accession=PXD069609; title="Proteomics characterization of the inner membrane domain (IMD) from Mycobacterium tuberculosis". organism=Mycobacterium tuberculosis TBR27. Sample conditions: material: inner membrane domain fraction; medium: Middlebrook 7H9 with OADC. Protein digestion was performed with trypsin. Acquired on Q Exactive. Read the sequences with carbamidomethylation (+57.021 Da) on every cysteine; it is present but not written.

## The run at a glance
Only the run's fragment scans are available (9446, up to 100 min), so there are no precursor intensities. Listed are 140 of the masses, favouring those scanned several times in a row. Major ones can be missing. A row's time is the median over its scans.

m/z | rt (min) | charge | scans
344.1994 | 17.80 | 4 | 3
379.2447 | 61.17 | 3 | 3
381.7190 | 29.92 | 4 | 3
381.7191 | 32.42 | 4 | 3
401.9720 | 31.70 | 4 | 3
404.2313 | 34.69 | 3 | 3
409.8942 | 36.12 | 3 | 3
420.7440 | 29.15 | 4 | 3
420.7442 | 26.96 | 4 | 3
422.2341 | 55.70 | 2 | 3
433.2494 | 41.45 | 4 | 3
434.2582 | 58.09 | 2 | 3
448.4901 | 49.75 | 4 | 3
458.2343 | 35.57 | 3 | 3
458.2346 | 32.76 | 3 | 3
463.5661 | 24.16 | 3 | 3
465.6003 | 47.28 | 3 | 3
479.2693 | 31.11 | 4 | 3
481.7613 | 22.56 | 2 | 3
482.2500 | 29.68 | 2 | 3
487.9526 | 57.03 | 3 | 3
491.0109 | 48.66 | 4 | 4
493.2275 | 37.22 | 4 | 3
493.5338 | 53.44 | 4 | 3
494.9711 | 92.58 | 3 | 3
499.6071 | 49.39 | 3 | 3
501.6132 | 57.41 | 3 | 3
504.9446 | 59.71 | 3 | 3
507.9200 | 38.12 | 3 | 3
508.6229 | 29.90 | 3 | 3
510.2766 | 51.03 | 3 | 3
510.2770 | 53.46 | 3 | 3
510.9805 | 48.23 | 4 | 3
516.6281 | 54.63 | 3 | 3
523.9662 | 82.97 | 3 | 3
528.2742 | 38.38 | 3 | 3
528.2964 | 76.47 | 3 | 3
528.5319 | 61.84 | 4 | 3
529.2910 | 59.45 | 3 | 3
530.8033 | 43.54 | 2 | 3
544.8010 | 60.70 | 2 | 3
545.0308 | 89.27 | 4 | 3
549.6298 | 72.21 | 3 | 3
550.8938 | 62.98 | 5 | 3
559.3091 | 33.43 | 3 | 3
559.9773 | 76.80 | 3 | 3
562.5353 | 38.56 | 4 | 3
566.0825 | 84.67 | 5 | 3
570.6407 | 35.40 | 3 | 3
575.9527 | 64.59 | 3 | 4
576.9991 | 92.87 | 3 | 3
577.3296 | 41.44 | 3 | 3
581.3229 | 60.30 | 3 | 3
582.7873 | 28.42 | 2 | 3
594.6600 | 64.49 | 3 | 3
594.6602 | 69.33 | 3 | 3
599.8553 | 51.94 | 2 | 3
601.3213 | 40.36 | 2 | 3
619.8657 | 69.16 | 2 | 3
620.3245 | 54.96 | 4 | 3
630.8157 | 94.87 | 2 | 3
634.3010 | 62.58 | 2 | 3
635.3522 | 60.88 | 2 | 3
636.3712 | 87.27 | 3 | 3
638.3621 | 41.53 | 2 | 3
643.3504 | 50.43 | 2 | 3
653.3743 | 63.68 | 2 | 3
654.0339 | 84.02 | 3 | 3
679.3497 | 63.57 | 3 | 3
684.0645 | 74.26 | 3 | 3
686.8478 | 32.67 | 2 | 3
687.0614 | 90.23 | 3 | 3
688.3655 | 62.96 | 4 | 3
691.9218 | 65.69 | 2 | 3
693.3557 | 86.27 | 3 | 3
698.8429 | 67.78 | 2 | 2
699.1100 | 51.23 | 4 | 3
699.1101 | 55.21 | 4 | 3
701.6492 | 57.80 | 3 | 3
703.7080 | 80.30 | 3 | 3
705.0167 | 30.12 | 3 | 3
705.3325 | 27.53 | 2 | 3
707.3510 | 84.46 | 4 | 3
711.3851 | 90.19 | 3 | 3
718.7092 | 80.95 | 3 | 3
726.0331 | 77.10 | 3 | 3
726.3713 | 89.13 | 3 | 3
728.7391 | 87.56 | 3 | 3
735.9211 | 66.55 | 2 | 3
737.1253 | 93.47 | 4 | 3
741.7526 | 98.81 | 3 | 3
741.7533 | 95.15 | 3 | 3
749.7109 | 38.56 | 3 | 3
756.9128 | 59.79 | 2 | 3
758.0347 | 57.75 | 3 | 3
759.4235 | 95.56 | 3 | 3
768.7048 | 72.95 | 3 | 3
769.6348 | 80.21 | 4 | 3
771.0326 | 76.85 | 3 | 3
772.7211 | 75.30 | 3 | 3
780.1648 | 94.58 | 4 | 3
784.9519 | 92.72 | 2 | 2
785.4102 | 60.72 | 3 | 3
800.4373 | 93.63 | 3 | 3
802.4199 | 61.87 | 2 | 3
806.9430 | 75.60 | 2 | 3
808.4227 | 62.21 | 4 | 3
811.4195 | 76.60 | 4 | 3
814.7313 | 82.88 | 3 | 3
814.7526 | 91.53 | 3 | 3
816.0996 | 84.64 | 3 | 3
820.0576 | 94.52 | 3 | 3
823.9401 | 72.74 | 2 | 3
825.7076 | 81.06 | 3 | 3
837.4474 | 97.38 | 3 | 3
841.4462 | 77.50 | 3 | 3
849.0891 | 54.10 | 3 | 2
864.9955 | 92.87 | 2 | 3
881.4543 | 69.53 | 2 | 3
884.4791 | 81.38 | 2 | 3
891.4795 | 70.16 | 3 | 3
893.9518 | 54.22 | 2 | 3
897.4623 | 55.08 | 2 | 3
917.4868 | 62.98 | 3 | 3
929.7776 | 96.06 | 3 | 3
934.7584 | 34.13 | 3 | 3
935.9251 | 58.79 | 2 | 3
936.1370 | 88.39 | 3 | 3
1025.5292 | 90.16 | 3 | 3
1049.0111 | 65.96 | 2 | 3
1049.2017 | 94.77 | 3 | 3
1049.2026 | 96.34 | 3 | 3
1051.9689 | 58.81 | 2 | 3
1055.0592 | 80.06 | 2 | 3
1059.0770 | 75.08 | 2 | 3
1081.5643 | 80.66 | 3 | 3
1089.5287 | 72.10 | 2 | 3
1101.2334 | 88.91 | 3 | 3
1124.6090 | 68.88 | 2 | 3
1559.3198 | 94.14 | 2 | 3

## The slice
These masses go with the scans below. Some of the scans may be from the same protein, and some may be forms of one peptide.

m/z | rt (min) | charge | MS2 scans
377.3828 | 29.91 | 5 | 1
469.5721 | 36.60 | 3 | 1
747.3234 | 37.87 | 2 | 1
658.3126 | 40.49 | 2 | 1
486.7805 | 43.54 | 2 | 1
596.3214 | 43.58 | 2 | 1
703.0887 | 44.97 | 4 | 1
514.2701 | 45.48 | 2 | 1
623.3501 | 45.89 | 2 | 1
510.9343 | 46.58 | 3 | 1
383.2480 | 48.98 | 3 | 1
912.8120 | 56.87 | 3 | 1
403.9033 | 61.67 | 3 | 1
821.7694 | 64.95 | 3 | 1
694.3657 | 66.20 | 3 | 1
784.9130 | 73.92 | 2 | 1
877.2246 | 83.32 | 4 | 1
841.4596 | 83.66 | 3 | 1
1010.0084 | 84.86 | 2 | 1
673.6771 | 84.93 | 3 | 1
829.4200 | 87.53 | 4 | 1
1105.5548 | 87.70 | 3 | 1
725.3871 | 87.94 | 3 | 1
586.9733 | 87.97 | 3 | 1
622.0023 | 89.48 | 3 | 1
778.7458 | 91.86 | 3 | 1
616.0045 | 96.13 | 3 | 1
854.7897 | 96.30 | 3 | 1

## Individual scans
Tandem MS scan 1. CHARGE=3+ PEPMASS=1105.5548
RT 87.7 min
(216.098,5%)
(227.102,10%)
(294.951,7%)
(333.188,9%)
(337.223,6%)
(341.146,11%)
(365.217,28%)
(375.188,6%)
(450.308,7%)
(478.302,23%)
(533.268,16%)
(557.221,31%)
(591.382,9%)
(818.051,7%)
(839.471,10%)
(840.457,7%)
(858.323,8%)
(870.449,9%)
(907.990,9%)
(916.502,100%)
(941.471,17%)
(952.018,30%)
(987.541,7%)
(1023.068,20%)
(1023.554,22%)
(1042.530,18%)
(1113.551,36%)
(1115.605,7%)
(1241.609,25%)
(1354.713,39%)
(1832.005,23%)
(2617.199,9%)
Proposed peptide: IDPENTDWDALAAAPGPLILQATASHLAESAR (confidence 0.90)
Source protein: Uroporphyrinogen-III C-methyltransferase (nasF, A0A045JSB7)
Fragment matches: int NT (216.098); int PE (227.102); y_3 (333.188); int PEN (341.146); int PGPL (365.217); int PGPLI (478.302); y_5 (533.268); int PENTD (557.221); int PGPLIL (591.382); y_16 2+ (839.471); y_8 (870.449); y_18-NH3 2+ (907.990); y_18 2+ (916.502); y_9 (941.471); y_19 2+ (952.018); y_20 2+ (987.541); y_21 2+ (1023.068); y_21 2+ isotope (1023.554); y_10 (1042.530); y_11 (1113.551); y_12 (1241.609); y_13 (1354.713); y_18 (1832.005)

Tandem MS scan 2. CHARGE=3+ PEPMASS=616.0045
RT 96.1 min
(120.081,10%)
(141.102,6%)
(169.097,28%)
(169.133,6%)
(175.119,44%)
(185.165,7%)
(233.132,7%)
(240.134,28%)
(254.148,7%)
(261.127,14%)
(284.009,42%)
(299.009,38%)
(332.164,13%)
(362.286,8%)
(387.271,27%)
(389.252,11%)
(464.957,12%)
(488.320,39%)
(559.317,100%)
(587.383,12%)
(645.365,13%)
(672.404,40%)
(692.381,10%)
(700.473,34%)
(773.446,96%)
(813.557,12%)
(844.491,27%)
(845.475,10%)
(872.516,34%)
Proposed peptide: M[Oxidation]LASLIEEAVTIGDLVR (confidence 0.99)
Source protein: Trk system potassium uptake protein TrkA (trkA, P9WFZ3)
Fragment matches: y_1 (175.119); a_2 (233.132); b_2 (261.127); b_3 (332.164); y_3 (387.271); y_5 (559.317); b_6 (645.365); y_6 (672.404); y_7 (773.446); y_8 (872.516)

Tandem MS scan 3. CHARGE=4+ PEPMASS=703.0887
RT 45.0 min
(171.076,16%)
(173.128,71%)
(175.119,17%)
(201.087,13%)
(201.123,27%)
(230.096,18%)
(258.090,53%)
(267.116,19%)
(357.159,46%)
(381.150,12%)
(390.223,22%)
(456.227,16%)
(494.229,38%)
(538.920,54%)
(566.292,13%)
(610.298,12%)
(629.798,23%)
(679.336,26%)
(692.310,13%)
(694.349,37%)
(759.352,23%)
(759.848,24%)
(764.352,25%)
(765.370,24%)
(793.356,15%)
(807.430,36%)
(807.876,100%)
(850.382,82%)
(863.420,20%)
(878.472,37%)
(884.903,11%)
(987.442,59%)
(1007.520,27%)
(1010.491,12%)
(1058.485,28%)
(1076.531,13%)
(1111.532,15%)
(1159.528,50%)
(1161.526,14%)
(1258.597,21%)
Proposed peptide: SLIDHQLAESTPCVVTAHGTTCQQR (confidence 0.99)
Source protein: Uroporphyrinogen-III C-methyltransferase (nasF, A0A045JSB7)
Fragment matches: a_2 (173.128); y_1 (175.119); int AE (201.087); b_2 (201.123); int PC-CO (230.096); int PC (258.090); int PCV (357.159); int DHQ (381.150); int PCVV (456.227); y_8 2+ (494.229); y_14 3+ (538.920); b_5 (566.292); y_11 2+ (629.798); y_12 2+ (679.336); y_5 (692.310); b_6 (694.349); y_13 2+ (759.352); y_13 2+ isotope (759.848); y_6 (793.356); b_7 (807.430); y_14 2+ (807.876); y_7 (850.382); b_8 (878.472); y_8 (987.442); b_9 (1007.520); y_9 (1058.485); b_10-H2O (1076.531); y_10 (1159.528); y_11 (1258.597)

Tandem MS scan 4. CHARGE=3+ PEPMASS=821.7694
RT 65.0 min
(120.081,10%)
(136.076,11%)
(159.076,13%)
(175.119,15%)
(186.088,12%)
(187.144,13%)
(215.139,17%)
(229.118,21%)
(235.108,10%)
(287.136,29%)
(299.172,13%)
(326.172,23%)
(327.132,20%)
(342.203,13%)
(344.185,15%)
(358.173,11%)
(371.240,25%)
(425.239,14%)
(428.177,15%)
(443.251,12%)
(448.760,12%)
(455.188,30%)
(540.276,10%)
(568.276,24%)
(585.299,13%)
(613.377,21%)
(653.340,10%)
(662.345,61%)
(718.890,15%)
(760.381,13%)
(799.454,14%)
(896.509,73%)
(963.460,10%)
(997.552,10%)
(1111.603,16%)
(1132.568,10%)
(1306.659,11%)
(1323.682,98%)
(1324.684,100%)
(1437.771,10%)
Proposed peptide: TGQANLVEITLPDNTPWGGKPVR (confidence 0.99)
Source protein: Trk system potassium uptake protein TrkA (trkA, P9WFZ3)
Fragment matches: b_2 (159.076); y_1 (175.119); int GQ (186.088); int IT-CO (187.144); int IT (215.139); int VE (229.118); b_3 (287.136); int ANL (299.172); int LPD (326.172); int PDN (327.132); int LVE (342.203); int EIT (344.185); b_4 (358.173); y_3 (371.240); int PDNT (428.177); int VEIT (443.251); y_8 2+ (448.760); b_5-NH3 (455.188); b_6-NH3 (568.276); b_6 (585.299); y_6 (613.377); y_12-H2O 2+ (653.340); y_12 2+ (662.345); y_13 2+ (718.890); y_7 (799.454); y_8 (896.509); y_9 (997.552); y_10 (1111.603); y_12-NH3 (1306.659); y_12 (1323.682); y_12 isotope (1324.684)

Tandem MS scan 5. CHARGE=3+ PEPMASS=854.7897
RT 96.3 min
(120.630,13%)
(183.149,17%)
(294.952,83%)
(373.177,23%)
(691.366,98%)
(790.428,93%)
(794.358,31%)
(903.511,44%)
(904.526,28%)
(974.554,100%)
Proposed peptide: YGPIMTMPILSLGDVAIVSDSALAK (confidence 0.60)
Source protein: Putative cytochrome P450 137 (cyp137, P9WPM5), if the peptide is right
Fragment matches: int SLGD (373.177); y_7 (691.366); y_8 (790.428); b_7 (794.358); y_9 (903.511); y_9 isotope (904.526); y_10 (974.554)

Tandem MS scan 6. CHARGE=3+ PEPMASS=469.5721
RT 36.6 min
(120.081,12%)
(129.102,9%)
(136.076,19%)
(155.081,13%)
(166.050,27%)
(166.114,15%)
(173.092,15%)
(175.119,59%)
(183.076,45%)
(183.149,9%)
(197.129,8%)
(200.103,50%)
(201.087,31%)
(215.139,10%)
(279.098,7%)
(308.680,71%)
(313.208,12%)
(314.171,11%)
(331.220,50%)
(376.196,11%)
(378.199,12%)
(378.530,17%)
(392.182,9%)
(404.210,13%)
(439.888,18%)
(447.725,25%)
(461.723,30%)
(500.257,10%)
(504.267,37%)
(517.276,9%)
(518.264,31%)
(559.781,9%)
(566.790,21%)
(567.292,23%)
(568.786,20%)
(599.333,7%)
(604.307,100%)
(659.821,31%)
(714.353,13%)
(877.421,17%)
Proposed peptide: AQAEIYDVADRR (confidence 0.99)
Source protein: Replicative DNA helicase DnaB (dnaB, P9WMR3)
Fragment matches: immonium Y (136.076); y_2 2+ (166.114); int AE-CO (173.092); y_1 (175.119); b_2-NH3 (183.076); b_2 (200.103); int AE (201.087); int YD (279.098); y_5 2+ (308.680); y_2-H2O (313.208); int AEI (314.171); y_2 (331.220); int IYD (392.182); y_7 2+ (447.725); y_4-NH3 (500.257); y_8 2+ (504.267); y_9-H2O 2+ (559.781); y_9 2+ (568.786); y_10 2+ (604.307); y_11-NH3 2+ (659.821); y_6-NH3 (714.353); y_7-NH3 (877.421)

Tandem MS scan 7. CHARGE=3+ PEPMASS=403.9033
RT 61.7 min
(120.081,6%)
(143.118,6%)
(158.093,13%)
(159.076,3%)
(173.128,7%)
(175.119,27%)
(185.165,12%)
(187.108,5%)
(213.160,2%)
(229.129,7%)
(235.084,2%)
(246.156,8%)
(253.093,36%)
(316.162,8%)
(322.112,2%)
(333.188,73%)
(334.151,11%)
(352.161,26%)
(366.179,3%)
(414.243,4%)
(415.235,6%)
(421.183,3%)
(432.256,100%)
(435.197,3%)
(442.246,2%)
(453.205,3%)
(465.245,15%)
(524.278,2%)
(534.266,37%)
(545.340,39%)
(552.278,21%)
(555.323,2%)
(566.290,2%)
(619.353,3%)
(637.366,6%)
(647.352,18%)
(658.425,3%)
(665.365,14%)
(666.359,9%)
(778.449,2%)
Proposed peptide: HDVLSLLVSAR (confidence 0.99)
Source protein: Putative cytochrome P450 137 (cyp137, P9WPM5)
Fragment matches: y_1-NH3 (158.093); int SA (159.076); y_1 (175.119); int VL-CO (185.165); int VS (187.108); int VL (213.160); y_2-NH3 (229.129); b_2-H2O (235.084); y_2 (246.156); b_2 (253.093); y_3-NH3 (316.162); y_3 (333.188); b_3-H2O (334.151); b_3 (352.161); y_4-H2O (414.243); y_4-NH3 (415.235); y_4 (432.256); b_4 (465.245); a_5 (524.278); b_5-H2O (534.266); y_5 (545.340); b_5 (552.278); a_6 (637.366); b_6-H2O (647.352); y_6 (658.425); b_6 (665.365); b_6 isotope (666.359); b_7 (778.449)

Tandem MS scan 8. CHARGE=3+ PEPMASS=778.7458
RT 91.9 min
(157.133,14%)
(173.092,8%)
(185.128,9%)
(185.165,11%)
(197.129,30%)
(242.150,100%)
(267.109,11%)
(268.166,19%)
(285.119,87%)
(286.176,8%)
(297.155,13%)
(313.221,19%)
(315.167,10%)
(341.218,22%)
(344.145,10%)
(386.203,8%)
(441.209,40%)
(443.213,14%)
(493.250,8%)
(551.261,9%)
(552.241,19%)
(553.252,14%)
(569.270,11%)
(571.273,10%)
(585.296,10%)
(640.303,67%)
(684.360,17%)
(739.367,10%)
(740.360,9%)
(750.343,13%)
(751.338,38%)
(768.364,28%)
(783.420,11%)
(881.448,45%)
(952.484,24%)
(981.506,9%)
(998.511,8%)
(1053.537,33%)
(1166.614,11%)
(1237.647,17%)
Proposed peptide: GALVDDIVNTVAITAIQAQGVHE (confidence 0.99)
Source protein: Phosphate acetyltransferase (pta, P9WHP1)
Fragment matches: int AL-CO (157.133); int TA (173.092); int AL (185.128); b_3 (242.150); y_2-H2O (267.109); int AIT-H2O (268.166); y_2 (285.119); int AIT (286.176); int VNT-H2O (297.155); a_4 (313.221); int VNT (315.167); b_4 (341.218); int DDI (344.145); int NTVA (386.203); y_4 (441.209); int LVDD (443.213); y_5-H2O (551.261); y_5-NH3 (552.241); y_5-NH3 isotope (553.252); y_5 (569.270); b_6 (571.273); y_6 (640.303); b_7 (684.360); y_7-H2O (750.343); y_7-NH3 (751.338); y_7 (768.364); b_8 (783.420); y_8 (881.448); y_9 (952.484); b_10 (998.511); y_10 (1053.537); y_11 (1166.614); y_12 (1237.647)

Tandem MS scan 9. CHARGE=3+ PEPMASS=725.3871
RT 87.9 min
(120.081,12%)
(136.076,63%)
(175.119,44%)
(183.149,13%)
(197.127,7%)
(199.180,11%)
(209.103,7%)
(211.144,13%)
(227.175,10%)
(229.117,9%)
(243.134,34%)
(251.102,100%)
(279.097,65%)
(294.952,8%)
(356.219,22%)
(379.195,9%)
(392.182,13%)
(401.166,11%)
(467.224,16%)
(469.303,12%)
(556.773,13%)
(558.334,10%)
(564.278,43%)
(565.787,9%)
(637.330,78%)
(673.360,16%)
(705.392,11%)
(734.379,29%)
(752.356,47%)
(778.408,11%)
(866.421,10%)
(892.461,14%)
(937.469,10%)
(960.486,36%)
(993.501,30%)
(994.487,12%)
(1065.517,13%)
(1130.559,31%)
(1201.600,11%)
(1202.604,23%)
Proposed peptide: DYILELLLAHTSAGLPYER (confidence 0.99)
Source protein: Phosphate acetyltransferase (pta, P9WHP1)
Fragment matches: immonium Y (136.076); y_1 (175.119); int LP-CO (183.149); int IL-CO (199.180); int AH (209.103); int LP (211.144); int IL (227.175); int LE (243.134); a_2 (251.102); b_2 (279.097); int ILE (356.219); b_3 (392.182); y_3 (467.224); int ILEL (469.303); y_10-H2O 2+ (556.773); y_4 (564.278); y_10 2+ (565.787); y_6 (734.379); y_8 (892.461); y_9 (993.501); y_10 (1130.559); y_11 (1201.600)

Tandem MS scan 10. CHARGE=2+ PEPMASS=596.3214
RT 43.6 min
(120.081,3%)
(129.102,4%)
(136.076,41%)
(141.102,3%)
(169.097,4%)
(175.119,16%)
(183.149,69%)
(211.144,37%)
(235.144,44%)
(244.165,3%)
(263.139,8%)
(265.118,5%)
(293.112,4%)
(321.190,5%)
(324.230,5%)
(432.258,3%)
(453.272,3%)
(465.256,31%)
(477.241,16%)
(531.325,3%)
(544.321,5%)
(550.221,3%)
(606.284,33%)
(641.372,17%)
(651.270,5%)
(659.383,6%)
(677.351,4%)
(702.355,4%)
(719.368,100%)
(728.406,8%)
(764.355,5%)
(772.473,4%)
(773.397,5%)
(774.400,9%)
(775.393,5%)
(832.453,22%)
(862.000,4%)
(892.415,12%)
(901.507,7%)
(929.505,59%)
Proposed peptide: YVPIIENSTR (confidence 0.99)
Source protein: Putative cytochrome P450 137 (cyp137, P9WPM5)
Fragment matches: immonium Y (136.076); y_1 (175.119); int PI-CO (183.149); int PI (211.144); a_2 (235.144); b_2 (263.139); int PII (324.230); int PIIE (453.272); y_8 2+ (465.256); y_4 (477.241); y_5 (606.284); y_6 (719.368); y_7 (832.453); y_8 (929.505)

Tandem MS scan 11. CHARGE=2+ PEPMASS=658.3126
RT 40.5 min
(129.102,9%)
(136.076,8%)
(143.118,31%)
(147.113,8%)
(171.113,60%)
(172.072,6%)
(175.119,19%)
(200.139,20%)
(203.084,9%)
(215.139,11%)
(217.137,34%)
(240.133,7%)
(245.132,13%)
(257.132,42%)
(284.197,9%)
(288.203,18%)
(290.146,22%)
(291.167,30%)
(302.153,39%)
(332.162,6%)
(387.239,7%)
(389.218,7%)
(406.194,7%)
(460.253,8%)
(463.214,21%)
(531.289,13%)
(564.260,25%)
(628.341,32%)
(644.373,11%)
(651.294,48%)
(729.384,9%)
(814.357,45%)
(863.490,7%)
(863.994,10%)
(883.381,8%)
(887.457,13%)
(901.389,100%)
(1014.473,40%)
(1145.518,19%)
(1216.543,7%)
Proposed peptide: VAMLSYSTGDSGK (confidence 0.99)
Source protein: Phosphate acetyltransferase (pta, P9WHP1)
Fragment matches: y_1-H2O (129.102); immonium Y (136.076); a_2 (143.118); y_1 (147.113); b_2 (171.113); int AM (203.084); int ML-CO (217.137); int ML (245.132); y_3 (291.167); b_3 (302.153); int MLS (332.162); y_4 (406.194); y_5 (463.214); y_6 (564.260); y_7 (651.294); y_8 (814.357); y_9-H2O (883.381); y_9 (901.389); y_10 (1014.473); y_11 (1145.518); y_12 (1216.543)

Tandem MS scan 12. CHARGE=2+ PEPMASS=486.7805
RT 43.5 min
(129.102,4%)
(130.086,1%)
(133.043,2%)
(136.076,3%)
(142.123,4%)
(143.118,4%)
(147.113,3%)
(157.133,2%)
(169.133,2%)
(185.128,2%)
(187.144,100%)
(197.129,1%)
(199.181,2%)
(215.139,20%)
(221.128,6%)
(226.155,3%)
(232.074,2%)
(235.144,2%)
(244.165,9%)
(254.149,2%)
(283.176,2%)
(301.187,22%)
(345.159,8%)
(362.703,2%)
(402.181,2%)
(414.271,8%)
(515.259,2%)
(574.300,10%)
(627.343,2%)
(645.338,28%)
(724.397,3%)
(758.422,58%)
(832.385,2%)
Proposed peptide: TIIACIGPK (confidence 0.99)
Source protein: Uroporphyrinogen-III C-methyltransferase (nasF, A0A045JSB7)
Fragment matches: y_1-H2O (129.102); y_1-NH3 (130.086); immonium C(cam) (133.043); y_1 (147.113); int IA-CO (157.133); int IA (185.128); a_2 (187.144); b_2-H2O (197.129); b_2 (215.139); y_2-H2O (226.155); int AC (232.074); y_2 (244.165); y_3-H2O (283.176); y_3 (301.187); int IAC (345.159); int ACIG (402.181); y_4 (414.271); y_5 (574.300); y_6 (645.338); y_7 (758.422)

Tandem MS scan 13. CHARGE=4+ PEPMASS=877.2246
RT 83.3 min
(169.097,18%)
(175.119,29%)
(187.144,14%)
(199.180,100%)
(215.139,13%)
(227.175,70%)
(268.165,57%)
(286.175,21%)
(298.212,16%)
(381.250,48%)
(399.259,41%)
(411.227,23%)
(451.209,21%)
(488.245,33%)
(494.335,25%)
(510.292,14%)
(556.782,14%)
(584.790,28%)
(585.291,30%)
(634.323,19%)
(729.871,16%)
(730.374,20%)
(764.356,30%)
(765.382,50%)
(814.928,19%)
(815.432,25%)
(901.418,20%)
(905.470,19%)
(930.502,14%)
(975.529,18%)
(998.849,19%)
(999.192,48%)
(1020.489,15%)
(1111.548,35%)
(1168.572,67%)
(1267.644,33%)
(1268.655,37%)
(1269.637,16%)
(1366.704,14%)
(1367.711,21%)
Proposed peptide: LIATLPALEVPRPDWPAEAVVVGPLHFEPTDR (confidence 0.90)
Source protein: 4'-demethylrebeccamycin synthase (rebG, A0A045JGQ9)
Fragment matches: int PA (169.097); y_1 (175.119); int TL-CO (187.144); a_2 (199.180); int TL (215.139); b_2 (227.175); int GPL (268.165); int IAT (286.175); b_3 (298.212); b_4-H2O (381.250); b_4 (399.259); int PALE (411.227); y_7 2+ (451.209); y_4 (488.245); b_5-H2O (494.335); int PALEV (510.292); y_10 2+ (584.790); y_10 2+ isotope (585.291); y_11 2+ (634.323); y_6 (764.356); y_7 (901.418); y_27 3+ (998.849); y_27 3+ isotope (999.192); y_9 (1111.548); y_10 (1168.572); y_11 (1267.644); y_11 isotope (1268.655); y_11 2nd isotope (1269.637); y_12 (1366.704); y_12 isotope (1367.711)

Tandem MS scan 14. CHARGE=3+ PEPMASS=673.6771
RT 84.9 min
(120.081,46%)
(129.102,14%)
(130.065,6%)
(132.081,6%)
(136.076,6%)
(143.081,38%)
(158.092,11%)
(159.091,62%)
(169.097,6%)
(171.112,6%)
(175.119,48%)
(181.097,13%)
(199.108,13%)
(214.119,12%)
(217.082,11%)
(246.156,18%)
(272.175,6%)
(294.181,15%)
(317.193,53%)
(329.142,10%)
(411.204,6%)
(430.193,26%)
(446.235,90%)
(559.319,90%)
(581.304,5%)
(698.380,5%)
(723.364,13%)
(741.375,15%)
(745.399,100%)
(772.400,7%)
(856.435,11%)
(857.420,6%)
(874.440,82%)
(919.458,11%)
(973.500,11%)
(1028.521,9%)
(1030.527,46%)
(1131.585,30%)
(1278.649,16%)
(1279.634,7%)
Proposed peptide: AAADTPTLFTGVEWLEAAR (confidence 0.99)
Source protein: 4'-demethylrebeccamycin synthase (rebG, A0A045JGQ9)
Fragment matches: immonium F (120.081); b_2 (143.081); y_1-NH3 (158.092); immonium W (159.091); int TP-CO (171.112); y_1 (175.119); int TP-H2O (181.097); int TP (199.108); b_3 (214.119); int DT (217.082); y_2 (246.156); y_3 (317.193); b_4 (329.142); b_5 (430.193); y_4 (446.235); y_5 (559.319); b_8-H2O (723.364); b_8 (741.375); y_6 (745.399); y_7-H2O (856.435); y_7-NH3 (857.420); y_7 (874.440); y_8 (973.500); y_9 (1030.527); y_10 (1131.585); y_11 (1278.649); y_11 isotope (1279.634)

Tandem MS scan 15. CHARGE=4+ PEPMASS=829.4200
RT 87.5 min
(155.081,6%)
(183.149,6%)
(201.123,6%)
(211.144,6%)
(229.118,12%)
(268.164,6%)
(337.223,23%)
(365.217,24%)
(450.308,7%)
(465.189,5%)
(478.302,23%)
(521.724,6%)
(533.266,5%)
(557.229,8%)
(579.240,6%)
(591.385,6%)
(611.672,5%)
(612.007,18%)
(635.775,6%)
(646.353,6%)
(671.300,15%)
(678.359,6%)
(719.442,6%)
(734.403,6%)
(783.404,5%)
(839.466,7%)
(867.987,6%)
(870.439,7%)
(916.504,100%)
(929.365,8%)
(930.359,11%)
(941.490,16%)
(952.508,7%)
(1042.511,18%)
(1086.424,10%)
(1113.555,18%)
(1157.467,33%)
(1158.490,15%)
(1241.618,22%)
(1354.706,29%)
Same neutral mass as scan 1, at another charge and at about the same time. Recurring here: scan 1's y_8, y_9, y_10, y_11, y_12, y_13, y_16 2+ and y_18 2+.
Proposed peptide: IDPENTDWDALAAAPGPLILQATASHLAESAR (confidence 0.99)
Source protein: Uroporphyrinogen-III C-methyltransferase (nasF, A0A045JSB7)
Fragment matches: int PG (155.081); int PL-CO (183.149); a_2 (201.123); int PL (211.144); b_2 (229.118); int GPL (268.164); int PGPL (365.217); int PGPLI (478.302); y_5 (533.266); int PGPLIL (591.385); y_6 (646.353); y_14 2+ (734.403); y_7 (783.404); y_16 2+ (839.466); y_17 2+ (867.987); y_8 (870.439); y_18 2+ (916.504); y_9 (941.490); y_10 (1042.511); b_9 (1086.424); y_11 (1113.555); b_10 (1157.467); y_12 (1241.618); y_13 (1354.706)

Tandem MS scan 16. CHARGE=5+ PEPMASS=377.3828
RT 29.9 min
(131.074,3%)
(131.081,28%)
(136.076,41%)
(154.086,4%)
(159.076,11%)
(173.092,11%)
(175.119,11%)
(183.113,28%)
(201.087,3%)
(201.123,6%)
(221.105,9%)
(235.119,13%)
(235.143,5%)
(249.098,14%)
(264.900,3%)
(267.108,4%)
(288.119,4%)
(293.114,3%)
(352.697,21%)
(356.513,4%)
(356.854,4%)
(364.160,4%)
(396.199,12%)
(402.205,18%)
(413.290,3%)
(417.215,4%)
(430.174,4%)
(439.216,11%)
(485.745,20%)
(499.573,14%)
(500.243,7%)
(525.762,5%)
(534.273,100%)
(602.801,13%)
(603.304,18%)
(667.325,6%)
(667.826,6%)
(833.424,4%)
Proposed peptide: SAEVYEHPHEFRPER (confidence 0.99)
Source protein: Putative cytochrome P450 137 (cyp137, P9WPM5)
Fragment matches: a_2 (131.081); immonium Y (136.076); b_2 (159.076); int AE-CO (173.092); y_1 (175.119); int AE (201.087); int HP (235.119); int EH-H2O (249.098); int EH (267.108); b_3 (288.119); int YE (293.114); y_5 2+ (352.697); y_8 3+ (356.513); y_8 3+ isotope (356.854); int EHP (364.160); y_9 3+ (402.205); y_6 2+ (417.215); int YEH (430.174); y_7 2+ (485.745); y_11 3+ (499.573); y_8-NH3 2+ (525.762); y_8 2+ (534.273); y_9 2+ (602.801); y_9 2+ isotope (603.304); y_10 2+ (667.325); y_10 2+ isotope (667.826); y_6 (833.424)

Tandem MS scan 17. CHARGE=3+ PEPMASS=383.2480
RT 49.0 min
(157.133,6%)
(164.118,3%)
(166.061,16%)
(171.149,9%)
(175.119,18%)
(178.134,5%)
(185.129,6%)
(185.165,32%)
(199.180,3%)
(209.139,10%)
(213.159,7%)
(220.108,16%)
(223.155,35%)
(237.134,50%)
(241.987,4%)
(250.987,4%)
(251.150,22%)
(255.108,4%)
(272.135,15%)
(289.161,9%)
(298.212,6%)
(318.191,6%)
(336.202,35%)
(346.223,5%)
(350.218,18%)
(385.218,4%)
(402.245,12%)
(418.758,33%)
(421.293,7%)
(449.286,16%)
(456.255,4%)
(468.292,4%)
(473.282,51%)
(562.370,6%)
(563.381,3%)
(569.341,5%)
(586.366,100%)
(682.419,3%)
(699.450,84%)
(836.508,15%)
Proposed peptide: IVVHIIAINR (confidence 0.99)
Source protein: Putative cytochrome P450 137 (cyp137, P9WPM5)
Fragment matches: int IA-CO (157.133); y_1 (175.119); int IA (185.129); a_2 (185.165); int VH-CO (209.139); b_2 (213.159); int HI-CO (223.155); int VH (237.134); int HI (251.150); y_2-NH3 (272.135); y_2 (289.161); int IIA (298.212); int VVH (336.202); int VHI (350.218); y_3-NH3 (385.218); y_3 (402.245); y_7 2+ (418.758); a_4 (421.293); b_4 (449.286); y_4-NH3 (456.255); y_8 2+ (468.292); y_4 (473.282); b_5 (562.370); b_5 isotope (563.381); y_5-NH3 (569.341); y_5 (586.366); y_6-NH3 (682.419); y_6 (699.450); y_7 (836.508)

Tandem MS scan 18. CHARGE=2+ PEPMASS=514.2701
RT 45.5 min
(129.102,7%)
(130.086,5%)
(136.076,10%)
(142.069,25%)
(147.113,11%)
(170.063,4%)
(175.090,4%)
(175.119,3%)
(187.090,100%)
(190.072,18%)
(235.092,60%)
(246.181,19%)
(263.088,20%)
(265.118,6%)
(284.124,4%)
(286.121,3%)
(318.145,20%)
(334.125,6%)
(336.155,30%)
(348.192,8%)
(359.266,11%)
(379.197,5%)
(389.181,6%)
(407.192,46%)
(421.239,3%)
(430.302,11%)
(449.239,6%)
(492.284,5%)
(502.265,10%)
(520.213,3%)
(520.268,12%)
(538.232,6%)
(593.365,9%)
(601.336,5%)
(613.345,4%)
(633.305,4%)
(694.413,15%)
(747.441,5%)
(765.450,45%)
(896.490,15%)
Proposed peptide: MMATYAIVK (confidence 0.99)
Source protein: Large ribosomal subunit protein bL21 (rplU, A0A2I7W9M4)
Fragment matches: y_1-H2O (129.102); y_1-NH3 (130.086); immonium Y (136.076); y_1 (147.113); a_2 (235.092); y_2 (246.181); b_2 (263.088); int TY (265.118); int ATY-H2O (318.145); b_3 (334.125); int ATY (336.155); int YAI (348.192); y_3 (359.266); int ATYA (407.192); y_4 (430.302); int TYAI (449.239); y_5 (593.365); y_6 (694.413); y_7-H2O (747.441); y_7 (765.450); y_8 (896.490)

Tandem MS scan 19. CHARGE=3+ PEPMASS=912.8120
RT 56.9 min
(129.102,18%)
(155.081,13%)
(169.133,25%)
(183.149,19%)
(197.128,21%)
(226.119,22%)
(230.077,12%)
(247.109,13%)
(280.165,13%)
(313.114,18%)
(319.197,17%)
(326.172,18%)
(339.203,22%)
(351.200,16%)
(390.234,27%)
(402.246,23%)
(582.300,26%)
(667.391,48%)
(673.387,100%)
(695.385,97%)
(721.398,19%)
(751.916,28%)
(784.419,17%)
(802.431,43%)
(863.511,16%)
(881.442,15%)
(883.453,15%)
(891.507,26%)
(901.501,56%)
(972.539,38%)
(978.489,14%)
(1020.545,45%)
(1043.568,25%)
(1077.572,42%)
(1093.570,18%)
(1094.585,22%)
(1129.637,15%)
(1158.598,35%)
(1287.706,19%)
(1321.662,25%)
Proposed peptide: AREPQLPVEGPIQYDAAVEPSVAATK (confidence 0.99)
Source protein: Phosphate acetyltransferase (pta, P9WHP1)
Fragment matches: y_1-H2O (129.102); int GP (155.081); int PV-CO (169.133); int PV (197.128); int PQ (226.119); y_3 (319.197); int PVE (326.172); int PQL (339.203); y_4 (390.234); b_5 (582.300); a_6 (667.391); y_7 (673.387); b_6 (695.385); y_8-H2O (784.419); y_8 (802.431); a_8 (863.511); b_8 (891.507); y_9 (901.501); y_10 (972.539); b_9 (1020.545); y_11 (1043.568); b_10 (1077.572); y_12 (1158.598); b_12 (1287.706); y_13 (1321.662)

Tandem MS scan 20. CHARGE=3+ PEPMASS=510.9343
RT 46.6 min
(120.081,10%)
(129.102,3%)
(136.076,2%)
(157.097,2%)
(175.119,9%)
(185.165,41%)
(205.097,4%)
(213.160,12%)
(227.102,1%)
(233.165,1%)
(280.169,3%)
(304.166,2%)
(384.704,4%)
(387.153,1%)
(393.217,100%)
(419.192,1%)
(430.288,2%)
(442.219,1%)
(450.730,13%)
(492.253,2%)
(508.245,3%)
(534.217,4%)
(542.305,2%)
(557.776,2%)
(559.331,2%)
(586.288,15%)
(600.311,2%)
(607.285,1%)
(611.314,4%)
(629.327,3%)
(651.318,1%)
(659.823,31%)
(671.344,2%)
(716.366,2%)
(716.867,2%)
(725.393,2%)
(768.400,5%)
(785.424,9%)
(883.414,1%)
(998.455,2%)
Proposed peptide: VIFGVDDPEEVRR (confidence 0.99)
Source protein: Putative cytochrome P450 137 (cyp137, P9WPM5)
Fragment matches: immonium F (120.081); int GV-CO (129.102); int GV (157.097); y_1 (175.119); a_2 (185.165); int FG (205.097); b_2 (213.160); int PE (227.102); y_4 2+ (280.169); int FGV (304.166); y_6-NH3 2+ (384.704); int GVDD (387.153); y_6 2+ (393.217); int FGVD (419.192); y_3 (430.288); y_7-NH3 2+ (442.219); y_7 2+ (450.730); y_8 2+ (508.245); y_4-NH3 (542.305); y_9 2+ (557.776); y_4 (559.331); y_10 2+ (586.288); int PEEVR (611.314); y_11 2+ (659.823); y_5-NH3 (671.344); y_12 2+ (716.366); y_12 2+ isotope (716.867); y_6-NH3 (768.400); y_6 (785.424); y_8-NH3 (998.455)

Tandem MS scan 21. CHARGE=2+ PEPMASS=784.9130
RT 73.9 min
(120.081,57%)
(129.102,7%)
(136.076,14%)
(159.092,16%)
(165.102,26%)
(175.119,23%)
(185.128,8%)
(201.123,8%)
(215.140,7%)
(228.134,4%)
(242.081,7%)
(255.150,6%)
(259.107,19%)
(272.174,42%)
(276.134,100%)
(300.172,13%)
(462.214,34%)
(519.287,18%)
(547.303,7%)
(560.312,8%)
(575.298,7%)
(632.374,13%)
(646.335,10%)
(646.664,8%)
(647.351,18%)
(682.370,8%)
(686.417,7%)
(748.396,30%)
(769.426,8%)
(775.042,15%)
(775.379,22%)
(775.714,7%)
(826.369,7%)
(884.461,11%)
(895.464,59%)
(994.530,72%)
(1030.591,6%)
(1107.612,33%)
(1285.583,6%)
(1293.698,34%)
Proposed peptide: FQWIVFTSTNAVR (confidence 0.99)
Source protein: Uroporphyrinogen-III C-methyltransferase (nasF, A0A045JSB7)
Fragment matches: immonium F (120.081); immonium W (159.092); y_1 (175.119); b_2-NH3 (259.107); int WI-CO (272.174); b_2 (276.134); int WI (300.172); b_3 (462.214); a_4 (547.303); y_5 (560.312); b_4 (575.298); y_6 (647.351); y_7 (748.396); y_8 (895.464); y_9 (994.530); y_10 (1107.612); y_11 (1293.698)

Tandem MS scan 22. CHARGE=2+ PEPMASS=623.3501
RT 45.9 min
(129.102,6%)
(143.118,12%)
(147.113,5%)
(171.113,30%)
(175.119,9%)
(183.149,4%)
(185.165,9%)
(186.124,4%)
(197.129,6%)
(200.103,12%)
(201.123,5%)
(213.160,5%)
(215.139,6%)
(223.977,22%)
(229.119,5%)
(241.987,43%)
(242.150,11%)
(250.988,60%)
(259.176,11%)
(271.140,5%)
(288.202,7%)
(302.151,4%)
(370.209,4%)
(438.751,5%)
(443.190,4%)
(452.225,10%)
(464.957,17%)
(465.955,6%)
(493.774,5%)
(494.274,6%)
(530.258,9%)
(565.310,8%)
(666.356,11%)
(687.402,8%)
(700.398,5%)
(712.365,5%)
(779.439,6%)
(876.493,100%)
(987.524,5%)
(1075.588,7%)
Proposed peptide: VAAQPLTIGGYR (confidence 0.99)
Source protein: Putative cytochrome P450 137 (cyp137, P9WPM5)
Fragment matches: a_2 (143.118); b_2 (171.113); y_1 (175.119); int LT-H2O (197.129); int AQ (200.103); int LT (215.139); b_3 (242.150); int AAQ (271.140); b_4 (370.209); y_8 2+ (438.751); y_4 (452.225); y_9-H2O 2+ (493.774); y_9-H2O 2+ isotope (494.274); y_5 (565.310); y_6 (666.356); y_7 (779.439); y_8 (876.493); y_9-NH3 (987.524); y_10 (1075.588)

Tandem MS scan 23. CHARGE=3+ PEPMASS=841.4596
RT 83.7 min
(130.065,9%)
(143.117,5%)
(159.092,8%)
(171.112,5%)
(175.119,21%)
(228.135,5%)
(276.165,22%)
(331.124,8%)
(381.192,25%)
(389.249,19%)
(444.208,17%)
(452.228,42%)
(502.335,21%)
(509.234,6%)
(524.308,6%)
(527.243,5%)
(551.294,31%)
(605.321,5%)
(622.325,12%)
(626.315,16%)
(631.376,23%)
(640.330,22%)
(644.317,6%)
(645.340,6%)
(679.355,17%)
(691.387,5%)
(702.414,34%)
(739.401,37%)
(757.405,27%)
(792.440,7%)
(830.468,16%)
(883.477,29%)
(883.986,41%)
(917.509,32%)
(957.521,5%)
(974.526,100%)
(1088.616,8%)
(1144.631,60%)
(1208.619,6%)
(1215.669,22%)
Proposed peptide: LSGADLTVPPWAVAGLGSQAELLTR (confidence 0.99)
Source protein: 4'-demethylrebeccamycin synthase (rebG, A0A045JGQ9)
Fragment matches: int AV-CO (143.117); immonium W (159.092); int AV (171.112); y_1 (175.119); int VAG (228.135); y_2 (276.165); int SGAD (331.124); int PPW (381.192); y_3 (389.249); b_5 (444.208); int PPWA (452.228); y_4 (502.335); int PPWAV (551.294); int PPWAVA (622.325); y_5 (631.376); b_7-H2O (640.330); y_6 (702.414); b_8-H2O (739.401); b_8 (757.405); y_7 (830.468); y_17 2+ (883.477); y_17 2+ isotope (883.986); y_8 (917.509); y_9 (974.526); y_11 (1144.631); b_12 (1208.619); y_12 (1215.669)

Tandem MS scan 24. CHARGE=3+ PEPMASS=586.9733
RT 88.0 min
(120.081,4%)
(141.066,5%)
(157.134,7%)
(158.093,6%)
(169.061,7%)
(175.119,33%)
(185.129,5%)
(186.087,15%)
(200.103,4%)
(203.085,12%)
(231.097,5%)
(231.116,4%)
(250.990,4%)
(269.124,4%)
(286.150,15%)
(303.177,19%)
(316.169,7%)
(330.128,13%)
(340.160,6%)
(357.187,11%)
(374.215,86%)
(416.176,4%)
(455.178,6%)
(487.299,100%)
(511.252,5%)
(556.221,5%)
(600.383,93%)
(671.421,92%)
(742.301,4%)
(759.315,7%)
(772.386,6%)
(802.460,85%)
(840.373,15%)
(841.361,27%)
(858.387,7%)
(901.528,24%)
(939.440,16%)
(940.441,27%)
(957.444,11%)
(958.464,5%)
Proposed peptide: ANTEIDDVVMALIAQR (confidence 0.99)
Source protein: Putative cytochrome P450 137 (cyp137, P9WPM5)
Fragment matches: int AL-CO (157.134); a_2 (158.093); b_2-NH3 (169.061); y_1 (175.119); int AL (185.129); b_2 (186.087); int AQ (200.103); int MA (203.085); int TE (231.097); int VM (231.116); b_3-H2O (269.124); y_2-NH3 (286.150); y_2 (303.177); int MAL (316.169); int DDV (330.128); y_3-NH3 (357.187); y_3 (374.215); b_4 (416.176); y_4 (487.299); b_5-H2O (511.252); y_5 (600.383); y_6 (671.421); b_7 (759.315); y_7 (802.460); b_8-H2O (840.373); b_8-NH3 (841.361); b_8 (858.387); y_8 (901.528); b_9-H2O (939.440); b_9 (957.444)

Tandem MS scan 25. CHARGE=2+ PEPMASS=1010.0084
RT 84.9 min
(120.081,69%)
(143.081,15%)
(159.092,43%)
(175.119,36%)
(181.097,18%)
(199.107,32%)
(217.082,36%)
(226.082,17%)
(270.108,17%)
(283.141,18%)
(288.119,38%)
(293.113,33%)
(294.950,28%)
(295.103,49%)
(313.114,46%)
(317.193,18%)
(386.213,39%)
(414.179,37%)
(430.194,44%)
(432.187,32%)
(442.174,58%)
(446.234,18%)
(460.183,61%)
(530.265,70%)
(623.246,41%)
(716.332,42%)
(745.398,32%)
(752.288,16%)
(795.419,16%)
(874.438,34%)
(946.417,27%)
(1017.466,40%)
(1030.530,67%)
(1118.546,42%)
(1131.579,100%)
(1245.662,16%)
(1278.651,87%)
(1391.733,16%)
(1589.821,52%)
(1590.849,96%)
The same neutral mass as scan 14, at another charge and at about the same time. The peaks in common include that scan's y_1, y_3, y_4, y_6, y_7, y_9, y_10 and y_11.
Proposed peptide: AAADTPTLFTGVEWLEAAR (confidence 0.99)
Source protein: 4'-demethylrebeccamycin synthase (rebG, A0A045JGQ9)
Fragment matches: immonium F (120.081); b_2 (143.081); immonium W (159.092); y_1 (175.119); int TP-H2O (181.097); int TP (199.107); int DT (217.082); int ADT-H2O (270.108); int ADT (288.119); y_3 (317.193); b_5 (430.194); y_4 (446.234); y_6 (745.398); y_14 2+ (795.419); y_7 (874.438); y_9 (1030.530); y_10 (1131.579); y_11 (1278.651); y_12 (1391.733); y_14 (1589.821); y_14 isotope (1590.849)

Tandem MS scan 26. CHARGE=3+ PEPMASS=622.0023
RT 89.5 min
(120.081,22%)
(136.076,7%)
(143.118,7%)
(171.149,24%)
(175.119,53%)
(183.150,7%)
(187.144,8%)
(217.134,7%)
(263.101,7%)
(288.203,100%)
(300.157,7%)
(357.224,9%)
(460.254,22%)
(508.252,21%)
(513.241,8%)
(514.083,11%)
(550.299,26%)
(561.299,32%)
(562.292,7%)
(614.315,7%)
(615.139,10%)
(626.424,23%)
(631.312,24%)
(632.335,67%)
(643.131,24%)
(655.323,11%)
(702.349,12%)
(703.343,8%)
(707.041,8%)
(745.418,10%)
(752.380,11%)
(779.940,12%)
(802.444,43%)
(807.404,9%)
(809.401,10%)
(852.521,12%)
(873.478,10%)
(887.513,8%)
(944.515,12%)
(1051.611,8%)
Proposed peptide: VVGAFFDAIAAGIATGDIR (confidence 0.99)
Source protein: HTH-type transcriptional regulator Rv1816 (Rv1816, P9WMC9)
Fragment matches: immonium F (120.081); a_2 (171.149); y_1 (175.119); int FD (263.101); y_2 (288.203); int DAI (300.157); y_4 (460.254); y_5 (561.299); y_6 (632.335); y_7 (745.418); y_8 (802.444); b_8 (807.404); y_9 (873.478); y_10 (944.515)

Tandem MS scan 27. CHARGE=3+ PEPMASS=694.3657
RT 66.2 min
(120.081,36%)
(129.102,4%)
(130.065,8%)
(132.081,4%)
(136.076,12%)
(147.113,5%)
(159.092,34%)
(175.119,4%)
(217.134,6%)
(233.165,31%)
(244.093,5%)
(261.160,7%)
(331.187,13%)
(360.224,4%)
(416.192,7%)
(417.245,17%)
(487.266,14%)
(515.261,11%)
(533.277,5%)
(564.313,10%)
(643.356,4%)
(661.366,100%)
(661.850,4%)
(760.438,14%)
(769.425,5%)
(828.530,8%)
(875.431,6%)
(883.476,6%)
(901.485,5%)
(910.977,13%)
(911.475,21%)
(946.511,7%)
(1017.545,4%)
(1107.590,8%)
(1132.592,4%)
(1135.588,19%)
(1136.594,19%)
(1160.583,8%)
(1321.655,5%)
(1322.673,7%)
Proposed peptide: FLGTRPQTYAWVPFGGGVK (confidence 0.90)
Source protein: Putative cytochrome P450 137 (cyp137, P9WPM5)
Fragment matches: immonium F (120.081); y_1-H2O (129.102); immonium Y (136.076); y_1 (147.113); immonium W (159.092); a_2 (233.165); b_2 (261.160); y_7 2+ (331.187); y_4 (360.224); int PFGGG (416.192); y_5 (417.245); int PFGGGV (515.261); y_6 (564.313); y_7 (661.366); y_8 (760.438); b_8-H2O (883.476); b_8 (901.485); y_17 2+ (910.977); y_17 2+ isotope (911.475); y_9 (946.511); y_10 (1017.545); a_10 (1107.590); b_10 (1135.588); b_10 isotope (1136.594)

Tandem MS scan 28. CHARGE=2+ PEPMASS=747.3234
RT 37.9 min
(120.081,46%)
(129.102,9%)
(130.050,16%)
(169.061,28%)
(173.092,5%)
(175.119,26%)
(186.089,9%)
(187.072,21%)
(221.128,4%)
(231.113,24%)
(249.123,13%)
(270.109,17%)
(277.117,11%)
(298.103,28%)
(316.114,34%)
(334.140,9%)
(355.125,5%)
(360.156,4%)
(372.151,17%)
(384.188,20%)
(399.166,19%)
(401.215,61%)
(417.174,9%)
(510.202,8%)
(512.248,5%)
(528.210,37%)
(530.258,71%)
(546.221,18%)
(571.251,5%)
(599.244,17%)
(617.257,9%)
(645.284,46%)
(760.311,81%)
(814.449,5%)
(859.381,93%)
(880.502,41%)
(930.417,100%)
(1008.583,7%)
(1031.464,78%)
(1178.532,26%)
Proposed peptide: EGEFTAVDDEPER (confidence 0.99)
Source protein: Putative cytochrome P450 137 (cyp137, P9WPM5)
Fragment matches: immonium F (120.081); b_2-H2O (169.061); int TA (173.092); y_1 (175.119); b_2 (187.072); int FT-CO (221.128); int FT-H2O (231.113); int FT (249.123); int EF (277.117); b_3-H2O (298.103); b_3 (316.114); int GEF (334.140); y_6-NH3 2+ (372.151); y_3-NH3 (384.188); y_3 (401.215); y_4-H2O (512.248); y_4 (530.258); b_5-H2O (546.221); b_6-H2O (617.257); y_5 (645.284); y_6 (760.311); y_7 (859.381); y_8 (930.417); y_9 (1031.464); y_10 (1178.532)

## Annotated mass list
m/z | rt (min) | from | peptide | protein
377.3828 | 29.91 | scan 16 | SAEVYEHPHEFRPER | cyp137
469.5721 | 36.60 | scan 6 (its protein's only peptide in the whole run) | AQAEIYDVADRR | dnaB (rests on one peptide)
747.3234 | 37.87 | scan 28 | EGEFTAVDDEPER | cyp137
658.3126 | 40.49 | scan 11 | VAMLSYSTGDSGK | pta
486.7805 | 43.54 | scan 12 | TIIACIGPK | nasF
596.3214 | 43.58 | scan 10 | YVPIIENSTR | cyp137
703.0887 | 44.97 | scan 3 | SLIDHQLAESTPCVVTAHGTTCQQR | nasF
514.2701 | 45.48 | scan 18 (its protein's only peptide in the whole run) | MMATYAIVK | rplU (rests on one peptide)
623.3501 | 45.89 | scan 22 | VAAQPLTIGGYR | cyp137
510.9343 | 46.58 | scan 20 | VIFGVDDPEEVRR | cyp137
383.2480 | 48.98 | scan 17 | IVVHIIAINR | cyp137
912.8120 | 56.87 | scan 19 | AREPQLPVEGPIQYDAAVEPSVAATK | pta
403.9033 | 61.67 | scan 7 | HDVLSLLVSAR | cyp137
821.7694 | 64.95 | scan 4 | TGQANLVEITLPDNTPWGGKPVR | trkA
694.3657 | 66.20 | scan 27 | FLGTRPQTYAWVPFGGGVK | cyp137
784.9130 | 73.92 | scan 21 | FQWIVFTSTNAVR | nasF
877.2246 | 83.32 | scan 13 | LIATLPALEVPRPDWPAEAVVVGPLHFEPTDR | rebG
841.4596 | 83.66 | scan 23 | LSGADLTVPPWAVAGLGSQAELLTR | rebG
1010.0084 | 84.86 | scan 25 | AAADTPTLFTGVEWLEAAR | rebG
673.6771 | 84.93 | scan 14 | AAADTPTLFTGVEWLEAAR | rebG
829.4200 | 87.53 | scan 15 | IDPENTDWDALAAAPGPLILQATASHLAESAR | nasF
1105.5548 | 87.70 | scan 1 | IDPENTDWDALAAAPGPLILQATASHLAESAR | nasF
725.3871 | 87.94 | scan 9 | DYILELLLAHTSAGLPYER | pta
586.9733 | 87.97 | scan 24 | ANTEIDDVVMALIAQR | cyp137
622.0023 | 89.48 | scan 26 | VVGAFFDAIAAGIATGDIR | Rv1816
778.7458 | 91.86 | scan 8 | GALVDDIVNTVAITAIQAQGVHE | pta
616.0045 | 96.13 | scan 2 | M[Oxidation]LASLIEEAVTIGDLVR | trkA
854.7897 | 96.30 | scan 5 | YGPIMTMPILSLGDVAIVSDSALAK (uncertain) | cyp137, if the peptide is right

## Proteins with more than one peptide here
- Scans 1, 3, 12, 15 and 21: 4 peptides of Uroporphyrinogen-III C-methyltransferase (nasF, A0A045JSB7). These scans cover residues 181-237, 350-362 and 506-514 of its 565 residues.
- Scans 2 and 4: 2 peptides of Trk system potassium uptake protein TrkA (trkA, P9WFZ3). These scans cover residues 122-138 and 144-166 of its 220 residues.
- Scans 7, 10, 16, 17, 20, 22, 24, 27 and 28: 9 peptides of Putative cytochrome P450 137 (cyp137, P9WPM5). These scans cover residues 156-165, 194-206, 244-259, 269-279, 359-370, 377-420 and 442-454 of its 476 residues. Scan 5 may belong here too.
- Scans 8, 9, 11 and 19: 4 peptides of Phosphate acetyltransferase (pta, P9WHP1). These scans cover residues 50-68, 561-573, 589-614 and 668-690 of its 690 residues.
- Scans 13, 14, 23 and 25: 3 peptides of 4'-demethylrebeccamycin synthase (rebG, A0A045JGQ9). These scans cover residues 26-44, 184-215 and 266-290 of its 388 residues.